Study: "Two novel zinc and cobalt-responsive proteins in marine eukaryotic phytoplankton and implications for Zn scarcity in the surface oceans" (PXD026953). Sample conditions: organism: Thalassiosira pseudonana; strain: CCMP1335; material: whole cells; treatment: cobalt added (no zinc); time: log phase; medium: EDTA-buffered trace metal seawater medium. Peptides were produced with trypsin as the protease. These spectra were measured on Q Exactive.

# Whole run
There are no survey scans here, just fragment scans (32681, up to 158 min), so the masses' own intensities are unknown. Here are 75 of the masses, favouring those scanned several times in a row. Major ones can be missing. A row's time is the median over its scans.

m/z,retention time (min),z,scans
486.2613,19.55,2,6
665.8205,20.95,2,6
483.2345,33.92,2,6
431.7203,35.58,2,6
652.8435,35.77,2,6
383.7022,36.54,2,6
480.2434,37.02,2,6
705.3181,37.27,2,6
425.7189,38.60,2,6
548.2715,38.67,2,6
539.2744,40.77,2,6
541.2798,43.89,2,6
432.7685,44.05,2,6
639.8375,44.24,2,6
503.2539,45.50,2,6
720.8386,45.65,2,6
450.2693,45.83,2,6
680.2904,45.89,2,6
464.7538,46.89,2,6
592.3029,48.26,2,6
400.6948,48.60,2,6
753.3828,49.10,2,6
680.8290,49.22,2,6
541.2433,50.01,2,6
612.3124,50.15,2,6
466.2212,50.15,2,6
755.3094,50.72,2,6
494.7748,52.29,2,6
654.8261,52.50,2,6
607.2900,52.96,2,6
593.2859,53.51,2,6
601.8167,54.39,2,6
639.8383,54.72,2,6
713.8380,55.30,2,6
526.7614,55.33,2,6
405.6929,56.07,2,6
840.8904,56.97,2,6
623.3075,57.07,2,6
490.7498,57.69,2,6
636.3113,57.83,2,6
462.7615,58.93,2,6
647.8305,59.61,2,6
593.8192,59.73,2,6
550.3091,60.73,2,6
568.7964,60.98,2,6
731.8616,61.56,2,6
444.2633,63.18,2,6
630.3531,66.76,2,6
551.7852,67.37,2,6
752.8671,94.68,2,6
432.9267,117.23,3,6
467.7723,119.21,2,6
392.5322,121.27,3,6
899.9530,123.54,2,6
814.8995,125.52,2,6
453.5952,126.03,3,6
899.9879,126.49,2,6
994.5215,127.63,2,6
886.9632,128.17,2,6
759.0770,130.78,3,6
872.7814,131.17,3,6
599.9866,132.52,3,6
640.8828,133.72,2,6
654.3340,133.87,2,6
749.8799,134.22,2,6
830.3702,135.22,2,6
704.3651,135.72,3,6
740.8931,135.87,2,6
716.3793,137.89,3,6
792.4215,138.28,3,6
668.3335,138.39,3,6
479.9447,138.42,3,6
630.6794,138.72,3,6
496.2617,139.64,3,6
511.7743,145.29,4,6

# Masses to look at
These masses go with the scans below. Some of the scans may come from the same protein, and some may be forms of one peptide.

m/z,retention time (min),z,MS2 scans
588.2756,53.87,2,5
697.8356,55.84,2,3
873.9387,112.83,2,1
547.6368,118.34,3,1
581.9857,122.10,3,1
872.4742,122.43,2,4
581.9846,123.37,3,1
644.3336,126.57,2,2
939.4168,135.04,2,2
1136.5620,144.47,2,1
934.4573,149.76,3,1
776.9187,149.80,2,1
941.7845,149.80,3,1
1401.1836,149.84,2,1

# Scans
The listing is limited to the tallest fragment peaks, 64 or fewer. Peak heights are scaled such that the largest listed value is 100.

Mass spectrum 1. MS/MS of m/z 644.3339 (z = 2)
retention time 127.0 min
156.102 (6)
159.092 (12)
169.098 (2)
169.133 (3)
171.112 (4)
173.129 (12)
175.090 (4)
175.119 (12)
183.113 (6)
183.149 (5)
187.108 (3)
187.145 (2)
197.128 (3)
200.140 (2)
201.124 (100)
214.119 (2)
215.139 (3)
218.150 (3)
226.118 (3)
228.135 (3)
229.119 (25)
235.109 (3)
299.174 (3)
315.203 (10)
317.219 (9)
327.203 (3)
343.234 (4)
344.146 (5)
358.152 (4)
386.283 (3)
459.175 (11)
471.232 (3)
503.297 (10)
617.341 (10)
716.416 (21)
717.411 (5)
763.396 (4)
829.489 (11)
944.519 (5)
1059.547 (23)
Assignments:
159.092 imm W
171.112 int(GI)
201.124 a(2)+
214.119 int(VN)
229.119 b(2)+
317.219 y(3)+
327.203 int(IVN)
344.146 b(3)+
358.152 int(NWG)
459.175 b(4)+
471.232 int(NWGI)
503.297 y(4)+
617.341 y(5)+
716.416 y(6)+
829.489 y(7)+
944.519 y(8)+
1059.547 y(9)+
Candidate peptides:
1. DIDDIVNWGIK (confidence 0.99)

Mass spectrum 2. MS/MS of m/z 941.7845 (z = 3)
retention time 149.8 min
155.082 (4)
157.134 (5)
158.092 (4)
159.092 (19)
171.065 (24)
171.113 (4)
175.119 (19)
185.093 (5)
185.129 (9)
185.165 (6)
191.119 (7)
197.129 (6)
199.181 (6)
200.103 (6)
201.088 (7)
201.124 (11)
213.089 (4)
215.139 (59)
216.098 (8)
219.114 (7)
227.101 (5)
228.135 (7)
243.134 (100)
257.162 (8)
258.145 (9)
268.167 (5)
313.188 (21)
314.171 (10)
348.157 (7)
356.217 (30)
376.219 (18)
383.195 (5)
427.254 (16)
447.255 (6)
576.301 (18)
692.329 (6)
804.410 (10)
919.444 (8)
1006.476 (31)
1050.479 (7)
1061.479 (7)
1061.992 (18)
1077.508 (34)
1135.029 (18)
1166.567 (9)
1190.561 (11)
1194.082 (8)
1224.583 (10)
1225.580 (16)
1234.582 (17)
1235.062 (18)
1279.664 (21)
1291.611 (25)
Assignments:
157.134 int(LA-CO)
185.129 int(LA)
191.119 int(FA-CO)
200.103 int(AQ)
201.088 int(EA)
215.139 a(2)+
216.098 int(SQ)
219.114 int(FA)
243.134 b(2)+
257.162 y(2)-H2O+
258.145 y(2)-NH3+
313.188 int(LAQ)
314.171 int(ELA)
348.157 int(EAF)
356.217 b(3)+
376.219 y(3)+
427.254 b(4)+
447.255 y(4)+
576.301 y(5)+
804.410 y(7)+
919.444 y(8)+
1006.476 y(9)+
1061.479 y(19)++
1077.508 y(10)+
1135.029 y(20)++
1166.567 b(10)+
1224.583 y(11)+
1225.580 y(22)-H2O++
1234.582 y(22)++
Candidate peptides:
1. LELAQFAELEAFSQFASDLDEATQK with a sodium ion in place of a proton (+21.982 Da); the site is not settled (confidence 0.90)

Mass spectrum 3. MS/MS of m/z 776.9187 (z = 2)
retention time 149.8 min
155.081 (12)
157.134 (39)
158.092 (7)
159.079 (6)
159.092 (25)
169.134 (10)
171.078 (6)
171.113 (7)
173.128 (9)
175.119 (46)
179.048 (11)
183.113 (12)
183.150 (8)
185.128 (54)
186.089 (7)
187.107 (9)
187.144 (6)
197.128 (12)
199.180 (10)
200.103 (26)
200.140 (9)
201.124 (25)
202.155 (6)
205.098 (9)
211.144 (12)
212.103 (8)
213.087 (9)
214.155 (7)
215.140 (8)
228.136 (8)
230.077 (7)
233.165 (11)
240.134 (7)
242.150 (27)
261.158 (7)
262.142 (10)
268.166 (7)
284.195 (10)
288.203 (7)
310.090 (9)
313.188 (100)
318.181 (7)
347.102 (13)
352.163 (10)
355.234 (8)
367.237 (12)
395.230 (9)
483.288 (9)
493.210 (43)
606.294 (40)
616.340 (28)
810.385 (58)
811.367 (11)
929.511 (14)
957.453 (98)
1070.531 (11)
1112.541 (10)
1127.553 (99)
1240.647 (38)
Assignments:
157.134 a(2)+
171.113 int(LG)
185.128 b(2)+
200.103 int(AQ)
205.098 int(FG)
214.155 int(QL-CO)
242.150 int(QL)
262.142 y(2)+
284.195 int(LGI)
313.188 b(3)+
318.181 int(GIF)
347.102 int(C[+57.0215]AD)
483.288 b(5)+
493.210 y(4)+
606.294 y(5)+
810.385 y(7)+
929.511 b(9)-H2O+
957.453 y(8)+
1070.531 y(9)+
1127.553 y(10)+
1240.647 y(11)+
Candidate peptides:
1. LAQLGIFGFLC[+57.0215]ADK (confidence 0.90)

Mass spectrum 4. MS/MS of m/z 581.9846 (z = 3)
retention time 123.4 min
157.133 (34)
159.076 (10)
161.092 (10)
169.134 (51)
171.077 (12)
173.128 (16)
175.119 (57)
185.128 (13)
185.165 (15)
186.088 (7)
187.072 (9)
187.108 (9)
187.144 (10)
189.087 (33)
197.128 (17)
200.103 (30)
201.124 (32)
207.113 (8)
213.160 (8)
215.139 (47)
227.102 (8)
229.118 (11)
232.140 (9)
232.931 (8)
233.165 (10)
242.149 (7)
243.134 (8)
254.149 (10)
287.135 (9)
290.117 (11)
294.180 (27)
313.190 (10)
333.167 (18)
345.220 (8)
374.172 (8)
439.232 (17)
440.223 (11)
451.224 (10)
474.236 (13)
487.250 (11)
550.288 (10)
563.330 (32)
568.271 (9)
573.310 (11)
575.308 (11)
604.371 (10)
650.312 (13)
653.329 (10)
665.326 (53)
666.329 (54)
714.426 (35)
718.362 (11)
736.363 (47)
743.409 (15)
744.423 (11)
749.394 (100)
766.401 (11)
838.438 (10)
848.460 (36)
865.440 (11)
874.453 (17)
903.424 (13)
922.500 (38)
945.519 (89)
Assignments:
161.092 a(2)+
171.077 b(2)-H2O+
175.119 y(1)+
189.087 b(2)+
232.140 y(2)+
254.149 int(PVG)
287.135 int(TGQ)
313.190 int(QIA)
487.250 b(5)+
563.330 y(5)+
749.394 y(7)+
848.460 y(8)+
945.519 y(9)+
Candidate peptides:
1. STGQIAQIPVGEAFLGR (confidence 0.99)
Apparently also in the isolation window: AAM[+15.9949]LAVLGYVAPETYR (3+, m/z 580.97): b(3)+ 290.117, y(3)+ 439.232, b(5)+ 474.236, y(4)+ 568.271, b(6)+ 573.310, y(5)+ 665.326, y(6)+ 736.363, b(8)+ 743.409

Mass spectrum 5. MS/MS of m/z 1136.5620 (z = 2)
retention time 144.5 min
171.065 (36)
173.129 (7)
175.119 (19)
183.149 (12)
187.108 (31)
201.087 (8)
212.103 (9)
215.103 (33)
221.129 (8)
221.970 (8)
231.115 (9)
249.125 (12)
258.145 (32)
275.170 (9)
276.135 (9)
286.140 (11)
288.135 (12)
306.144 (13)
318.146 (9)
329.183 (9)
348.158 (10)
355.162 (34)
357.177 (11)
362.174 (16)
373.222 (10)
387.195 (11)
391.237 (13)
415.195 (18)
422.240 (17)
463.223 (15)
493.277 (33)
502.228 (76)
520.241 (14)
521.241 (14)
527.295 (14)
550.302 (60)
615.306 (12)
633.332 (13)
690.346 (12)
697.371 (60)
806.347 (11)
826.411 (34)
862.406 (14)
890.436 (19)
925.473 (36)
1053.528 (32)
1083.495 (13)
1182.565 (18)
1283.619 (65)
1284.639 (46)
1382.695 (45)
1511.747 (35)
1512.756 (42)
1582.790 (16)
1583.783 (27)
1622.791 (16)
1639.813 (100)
Assignments:
187.108 a(2)+
201.087 int(AE)
215.103 b(2)+
221.129 int(FT-CO)
231.115 int(FT-H2O)
249.125 int(FT)
258.145 y(2)-NH3+
275.170 y(2)+
276.135 int(FQ)
288.135 int(FTG-H2O)
306.144 int(FTG)
329.183 int(TGIG)
357.177 int(EQV)
362.174 b(3)+
422.240 y(3)+
463.223 b(4)+
493.277 y(4)+
502.228 b(5)-H2O+
520.241 b(5)+
550.302 y(5)+
615.306 b(6)-H2O+
633.332 b(6)+
690.346 b(7)+
697.371 y(6)+
826.411 y(7)+
890.436 b(9)+
925.473 y(8)+
1053.528 y(9)+
1182.565 y(10)+
1283.619 y(11)+
1382.695 y(12)+
1511.747 y(13)+
1512.756 y(13)+ isotope
1582.790 y(14)+
1583.783 y(14)+ isotope
1622.791 y(15)-NH3+
1639.813 y(15)+
Candidate peptides:
1. DVFTGIGAEVTEQVEFGAFQK (confidence 0.99)

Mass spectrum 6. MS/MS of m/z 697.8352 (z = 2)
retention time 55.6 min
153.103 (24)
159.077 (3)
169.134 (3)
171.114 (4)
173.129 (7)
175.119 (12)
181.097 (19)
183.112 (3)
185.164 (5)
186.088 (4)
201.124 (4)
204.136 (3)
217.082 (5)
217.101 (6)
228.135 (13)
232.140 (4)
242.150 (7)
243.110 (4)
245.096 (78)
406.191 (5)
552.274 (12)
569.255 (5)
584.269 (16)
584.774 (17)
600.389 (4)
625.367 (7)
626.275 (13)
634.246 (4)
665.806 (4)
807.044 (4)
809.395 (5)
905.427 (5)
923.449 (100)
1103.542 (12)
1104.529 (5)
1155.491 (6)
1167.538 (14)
Assignments:
228.135 b(3)+
406.191 y(4)+
552.274 y(11)-CH4SO++
569.255 y(5)+
584.269 y(11)++
584.774 y(11)++ isotope
626.275 y(6)+
905.427 y(9)-H2O+
923.449 y(9)+
1103.542 y(11)-CH4SO+
1167.538 y(11)+
Candidate peptides:
1. GAVPM[+15.9949]PSIGYGSDK (confidence 0.90)

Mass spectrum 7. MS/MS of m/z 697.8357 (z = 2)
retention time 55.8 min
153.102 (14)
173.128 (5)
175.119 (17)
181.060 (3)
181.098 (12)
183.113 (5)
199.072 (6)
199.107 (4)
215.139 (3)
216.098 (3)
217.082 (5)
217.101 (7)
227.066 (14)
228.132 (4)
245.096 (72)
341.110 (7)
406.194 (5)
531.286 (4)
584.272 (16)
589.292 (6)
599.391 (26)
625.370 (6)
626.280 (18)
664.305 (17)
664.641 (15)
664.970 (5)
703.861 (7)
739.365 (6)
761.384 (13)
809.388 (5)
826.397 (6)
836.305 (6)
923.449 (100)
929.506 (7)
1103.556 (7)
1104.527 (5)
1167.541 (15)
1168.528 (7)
Same precursor as scan 6 and at about the same time. The peaks in common include scan 6's b(3)+, y(4)+, y(6)+, y(9)+, y(11)+ and y(11)++.
Assignments:
228.132 b(3)+
406.194 y(4)+
584.272 y(11)++
626.280 y(6)+
739.365 y(7)+
923.449 y(9)+
1167.541 y(11)+
Candidate peptides:
1. GAVPM[+15.9949]PSIGYGSDK (confidence 0.90)

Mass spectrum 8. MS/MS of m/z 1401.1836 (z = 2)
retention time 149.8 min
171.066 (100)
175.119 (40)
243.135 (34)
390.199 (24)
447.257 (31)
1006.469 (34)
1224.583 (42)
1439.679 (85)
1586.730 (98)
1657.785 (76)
Relative to scan 2, the neutral mass is about 21.98 Da lighter. Recurring here: scan 2's b(2)+, y(4)+, y(9)+ and y(11)+.
Assignments:
243.135 b(2)+
447.257 y(4)+
1006.469 y(9)+
1224.583 y(11)+
1439.679 y(13)+
1586.730 y(14)+
1657.785 y(15)+
Candidate peptides:
1. LELAQFAELEAFSQFASDLDEATQK (confidence 0.90)

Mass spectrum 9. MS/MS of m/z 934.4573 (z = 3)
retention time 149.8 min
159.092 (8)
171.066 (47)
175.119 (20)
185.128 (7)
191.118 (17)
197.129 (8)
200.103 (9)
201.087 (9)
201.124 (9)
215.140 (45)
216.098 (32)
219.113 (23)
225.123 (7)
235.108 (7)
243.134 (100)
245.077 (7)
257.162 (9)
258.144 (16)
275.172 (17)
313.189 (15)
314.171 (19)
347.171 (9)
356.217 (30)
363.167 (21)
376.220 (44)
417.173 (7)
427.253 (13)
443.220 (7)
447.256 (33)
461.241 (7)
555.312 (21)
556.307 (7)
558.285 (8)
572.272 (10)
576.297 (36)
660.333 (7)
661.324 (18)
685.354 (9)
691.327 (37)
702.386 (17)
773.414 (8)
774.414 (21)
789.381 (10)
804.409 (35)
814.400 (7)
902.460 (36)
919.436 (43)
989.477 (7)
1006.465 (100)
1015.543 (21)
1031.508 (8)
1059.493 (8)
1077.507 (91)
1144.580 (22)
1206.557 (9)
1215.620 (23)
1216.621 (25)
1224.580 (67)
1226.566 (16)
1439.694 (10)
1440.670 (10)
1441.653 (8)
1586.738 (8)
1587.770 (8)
The same neutral mass as scan 8, in a different charge state and at about the same time. Recurring here: that scan's b(2)+, y(4)+, y(9)+, y(11)+ and y(14)+.
Assignments:
185.128 int(LA)
191.118 int(FA-CO)
200.103 int(AQ)
201.087 int(AE)
215.140 a(2)+
216.098 int(SQ)
219.113 int(FA)
225.123 b(2)-H2O+
235.108 int(FS)
243.134 b(2)+
245.077 int(DE)
257.162 y(2)-H2O+
258.144 y(2)-NH3+
275.172 y(2)+
313.189 int(LAQ)
314.171 int(ELA)
347.171 int(AQF)
356.217 b(3)+
363.167 int(FSQ)
376.220 y(3)+
427.253 b(4)+
447.256 y(4)+
461.241 int(FAEL)
555.312 b(5)+
558.285 y(5)-H2O+
576.297 y(5)+
685.354 b(6)-NH3+
691.327 y(6)+
702.386 b(6)+
773.414 b(7)+
804.409 y(7)+
902.460 b(8)+
919.436 y(8)+
1006.465 y(9)+
1015.543 b(9)+
1059.493 y(10)-H2O+
1077.507 y(10)+
1144.580 b(10)+
1206.557 y(11)-H2O+
1215.620 b(11)+
1216.621 b(11)+ isotope
1224.580 y(11)+
1586.738 y(14)+
Candidate peptides:
1. LELAQFAELEAFSQFASDLDEATQK (confidence 0.99)

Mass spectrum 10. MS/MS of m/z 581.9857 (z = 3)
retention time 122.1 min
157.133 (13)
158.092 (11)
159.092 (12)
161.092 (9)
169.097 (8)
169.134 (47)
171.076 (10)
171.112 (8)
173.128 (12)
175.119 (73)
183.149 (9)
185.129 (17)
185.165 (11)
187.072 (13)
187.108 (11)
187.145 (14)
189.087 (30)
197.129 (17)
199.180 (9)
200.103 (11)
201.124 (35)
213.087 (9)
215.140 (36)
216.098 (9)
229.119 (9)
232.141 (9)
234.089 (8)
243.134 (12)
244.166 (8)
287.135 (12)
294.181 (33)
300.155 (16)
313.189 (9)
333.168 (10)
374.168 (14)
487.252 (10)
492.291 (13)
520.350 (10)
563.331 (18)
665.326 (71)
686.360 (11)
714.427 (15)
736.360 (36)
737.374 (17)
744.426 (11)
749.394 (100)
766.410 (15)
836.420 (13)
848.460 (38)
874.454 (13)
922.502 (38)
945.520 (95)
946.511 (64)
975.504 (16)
Same precursor as scan 4. Recurring here: that scan's b(2)+, b(5)+, y(1)+, y(2)+, y(5)+, y(7)+, y(8)+ and y(9)+.
Assignments:
158.092 y(1)-NH3+
161.092 a(2)+
171.076 b(2)-H2O+
175.119 y(1)+
189.087 b(2)+
232.141 y(2)+
287.135 int(TGQ)
313.189 int(QIA)
374.168 b(4)+
487.252 b(5)+
492.291 y(4)+
563.331 y(5)+
749.394 y(7)+
848.460 y(8)+
945.520 y(9)+
Candidate peptides:
1. STGQIAQIPVGEAFLGR (confidence 0.99)

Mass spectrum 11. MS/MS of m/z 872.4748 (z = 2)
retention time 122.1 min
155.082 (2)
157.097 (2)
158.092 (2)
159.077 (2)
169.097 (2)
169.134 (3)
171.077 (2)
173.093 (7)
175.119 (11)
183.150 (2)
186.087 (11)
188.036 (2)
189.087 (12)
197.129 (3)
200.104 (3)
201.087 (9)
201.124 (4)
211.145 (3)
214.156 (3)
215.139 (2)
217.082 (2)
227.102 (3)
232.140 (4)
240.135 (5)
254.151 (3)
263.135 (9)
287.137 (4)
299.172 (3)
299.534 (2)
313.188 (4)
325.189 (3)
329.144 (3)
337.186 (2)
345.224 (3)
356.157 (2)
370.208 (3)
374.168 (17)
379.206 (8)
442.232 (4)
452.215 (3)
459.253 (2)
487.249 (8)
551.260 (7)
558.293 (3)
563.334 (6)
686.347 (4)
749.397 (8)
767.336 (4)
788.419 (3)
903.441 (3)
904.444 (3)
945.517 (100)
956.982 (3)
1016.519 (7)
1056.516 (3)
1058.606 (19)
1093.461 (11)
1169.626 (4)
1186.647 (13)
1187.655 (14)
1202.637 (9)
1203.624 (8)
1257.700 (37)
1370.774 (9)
The same neutral mass as scan 10, at another charge and at about the same time. Shared peaks include that scan's b(2)+, b(4)+, b(5)+, y(1)+, y(2)+, y(5)+, y(7)+ and y(9)+.
Assignments:
157.097 int(VG)
158.092 y(1)-NH3+
159.077 int(TG)
169.134 int(PV-CO)
171.077 b(2)-H2O+
173.093 int(EA-CO)
175.119 y(1)+
183.150 int(IP-CO)
186.087 int(GQ)
189.087 b(2)+
197.129 int(PV)
200.104 int(AQ)
201.087 int(EA)
211.145 int(IP)
232.140 y(2)+
254.151 int(PVG)
287.137 int(TGQ)
299.172 int(GQI)
313.188 int(QIA)
345.224 y(3)+
356.157 b(4)-H2O+
370.208 int(GQIA)
374.168 b(4)+
459.253 a(5)+
487.249 b(5)+
558.293 b(6)+
563.334 y(5)+
686.347 b(7)+
749.397 y(7)+
945.517 y(9)+
1058.606 y(10)+
1169.626 y(11)-NH3+
1186.647 y(11)+
1187.655 y(11)+ isotope
1257.700 y(12)+
1370.774 y(13)+
Candidate peptides:
1. STGQIAQIPVGEAFLGR (confidence 0.99)

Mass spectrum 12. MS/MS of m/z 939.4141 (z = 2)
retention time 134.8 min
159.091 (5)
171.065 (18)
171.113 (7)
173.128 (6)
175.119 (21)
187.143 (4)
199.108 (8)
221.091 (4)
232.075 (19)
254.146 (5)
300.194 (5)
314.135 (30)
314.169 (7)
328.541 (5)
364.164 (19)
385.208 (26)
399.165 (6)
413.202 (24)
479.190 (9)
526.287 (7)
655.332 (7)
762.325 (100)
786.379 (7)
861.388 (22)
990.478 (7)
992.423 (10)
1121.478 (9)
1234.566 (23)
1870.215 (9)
Assignments:
159.091 imm W
171.113 int(PT-CO)
199.108 int(PT)
232.075 b(2)+
314.135 int(PTD)
364.164 y(3)+
399.165 int(PWD)
413.202 int(PTDV)
479.190 y(4)+
526.287 int(PTDVL)
655.332 int(PTDVLE)
762.325 y(6)+
861.388 y(7)+
992.423 y(8)+
1121.478 y(9)+
1234.566 y(10)+
Candidate peptides:
1. AC[+57.0215]PTDVLEMVPWDGC[+57.0215]K (confidence 0.99)

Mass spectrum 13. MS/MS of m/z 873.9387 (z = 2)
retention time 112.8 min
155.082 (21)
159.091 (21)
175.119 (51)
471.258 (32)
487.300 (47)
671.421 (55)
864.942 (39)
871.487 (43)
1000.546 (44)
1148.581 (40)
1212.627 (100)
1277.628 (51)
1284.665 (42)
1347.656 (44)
Assignments:
175.119 y(1)+
471.258 b(5)+
487.300 y(4)+
671.421 y(6)+
864.942 p-H2O++
1000.546 y(9)+
1212.627 y(11)-CH4SO+
1347.656 y(12)+
Candidate peptides:
1. LGTQAEM[+15.9949]EAEAIAQLR (confidence 0.90)

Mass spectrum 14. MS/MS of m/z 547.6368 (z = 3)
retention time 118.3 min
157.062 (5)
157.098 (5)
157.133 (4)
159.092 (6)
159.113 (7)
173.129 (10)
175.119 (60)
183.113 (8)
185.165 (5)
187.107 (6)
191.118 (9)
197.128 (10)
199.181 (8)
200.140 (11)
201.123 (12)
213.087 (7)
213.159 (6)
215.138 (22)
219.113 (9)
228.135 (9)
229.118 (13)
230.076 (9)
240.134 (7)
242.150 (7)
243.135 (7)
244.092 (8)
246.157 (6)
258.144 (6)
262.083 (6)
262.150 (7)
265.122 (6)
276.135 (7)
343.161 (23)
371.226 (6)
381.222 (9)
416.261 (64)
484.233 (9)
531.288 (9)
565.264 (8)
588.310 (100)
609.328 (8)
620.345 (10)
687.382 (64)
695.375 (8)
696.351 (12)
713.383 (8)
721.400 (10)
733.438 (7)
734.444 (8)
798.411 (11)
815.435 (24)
Assignments:
157.098 int(VG)
175.119 y(1)+
185.165 int(VL-CO)
200.140 int(NI-CO)
201.123 a(2)+
213.159 int(VL)
228.135 int(NI)
229.118 b(2)+
230.076 int(DN)
240.134 int(GTV-H2O)
242.150 int(LQ)
246.157 y(2)+
258.144 int(GTV)
343.161 b(3)+
371.226 int(IGTV)
416.261 y(4)+
531.288 y(5)+
588.310 y(6)+
687.382 y(7)+
695.375 b(7)-H2O+
696.351 b(7)-NH3+
713.383 b(7)+
798.411 y(8)-NH3+
815.435 y(8)+
Candidate peptides:
1. IDNIGTVLQVGDGIAR (confidence 0.99)

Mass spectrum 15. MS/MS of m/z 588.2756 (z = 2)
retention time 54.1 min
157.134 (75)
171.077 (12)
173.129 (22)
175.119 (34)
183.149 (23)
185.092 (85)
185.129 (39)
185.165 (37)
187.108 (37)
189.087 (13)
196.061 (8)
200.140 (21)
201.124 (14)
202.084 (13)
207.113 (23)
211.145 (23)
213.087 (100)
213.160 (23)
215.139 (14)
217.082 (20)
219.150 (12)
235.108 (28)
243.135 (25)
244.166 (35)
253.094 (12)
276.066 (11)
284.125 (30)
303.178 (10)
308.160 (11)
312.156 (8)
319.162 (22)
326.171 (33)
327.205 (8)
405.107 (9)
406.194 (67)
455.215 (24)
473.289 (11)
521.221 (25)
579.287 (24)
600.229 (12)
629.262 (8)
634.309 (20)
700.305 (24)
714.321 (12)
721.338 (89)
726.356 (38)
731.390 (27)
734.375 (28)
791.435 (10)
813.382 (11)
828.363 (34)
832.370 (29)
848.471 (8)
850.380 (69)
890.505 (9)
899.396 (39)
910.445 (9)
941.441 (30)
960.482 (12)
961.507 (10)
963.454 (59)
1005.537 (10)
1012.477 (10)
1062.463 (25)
Assignments:
185.092 a(2)+
213.087 b(2)+
308.160 b(3)-H2O+
319.162 y(3)+
326.171 b(3)+
406.194 y(4)+
455.215 b(4)+
521.221 y(5)+
634.309 y(6)+
721.338 y(7)+
832.370 y(8)-H2O+
850.380 y(8)+
Candidate peptides:
1. DPLESIDSGDK (confidence 0.99)

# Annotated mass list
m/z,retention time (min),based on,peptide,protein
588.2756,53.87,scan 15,DPLESIDSGDK,chlI
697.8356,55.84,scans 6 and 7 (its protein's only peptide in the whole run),GAVPM[+15.9949]PSIGYGSDK,RL32 (rests on one peptide)
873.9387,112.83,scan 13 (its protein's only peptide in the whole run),LGTQAEM[+15.9949]EAEAIAQLR,Uncharacterized protein (B8BXS5) (rests on one peptide)
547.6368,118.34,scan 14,IDNIGTVLQVGDGIAR,atpA
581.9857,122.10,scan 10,STGQIAQIPVGEAFLGR,atpA
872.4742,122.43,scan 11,STGQIAQIPVGEAFLGR,atpA
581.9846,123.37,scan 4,STGQIAQIPVGEAFLGR,atpA
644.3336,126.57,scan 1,DIDDIVNWGIK,PYK1
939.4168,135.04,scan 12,AC[+57.0215]PTDVLEMVPWDGC[+57.0215]K,psaC
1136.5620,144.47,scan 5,DVFTGIGAEVTEQVEFGAFQK,psbB
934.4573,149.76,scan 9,LELAQFAELEAFSQFASDLDEATQK,atpA
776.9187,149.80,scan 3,LAQLGIFGFLC[+57.0215]ADK,Rhamnosyl O-methyltransferase (B8CDK8)
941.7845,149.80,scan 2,"LELAQFAELEAFSQFASDLDEATQK, carrying a sodium ion in place of a proton (+21.982 Da) at an undetermined site",atpA
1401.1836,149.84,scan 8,LELAQFAELEAFSQFASDLDEATQK,atpA

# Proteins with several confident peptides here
- Scans 2, 4, 8, 9, 10, 11 and 14: 3 peptides of ATP synthase subunit alpha, chloroplastic (atpA, A0T0P4, Thalassiosira pseudonana). These scans cover residues 26-41, 91-107 and 385-409 of its 503 residues.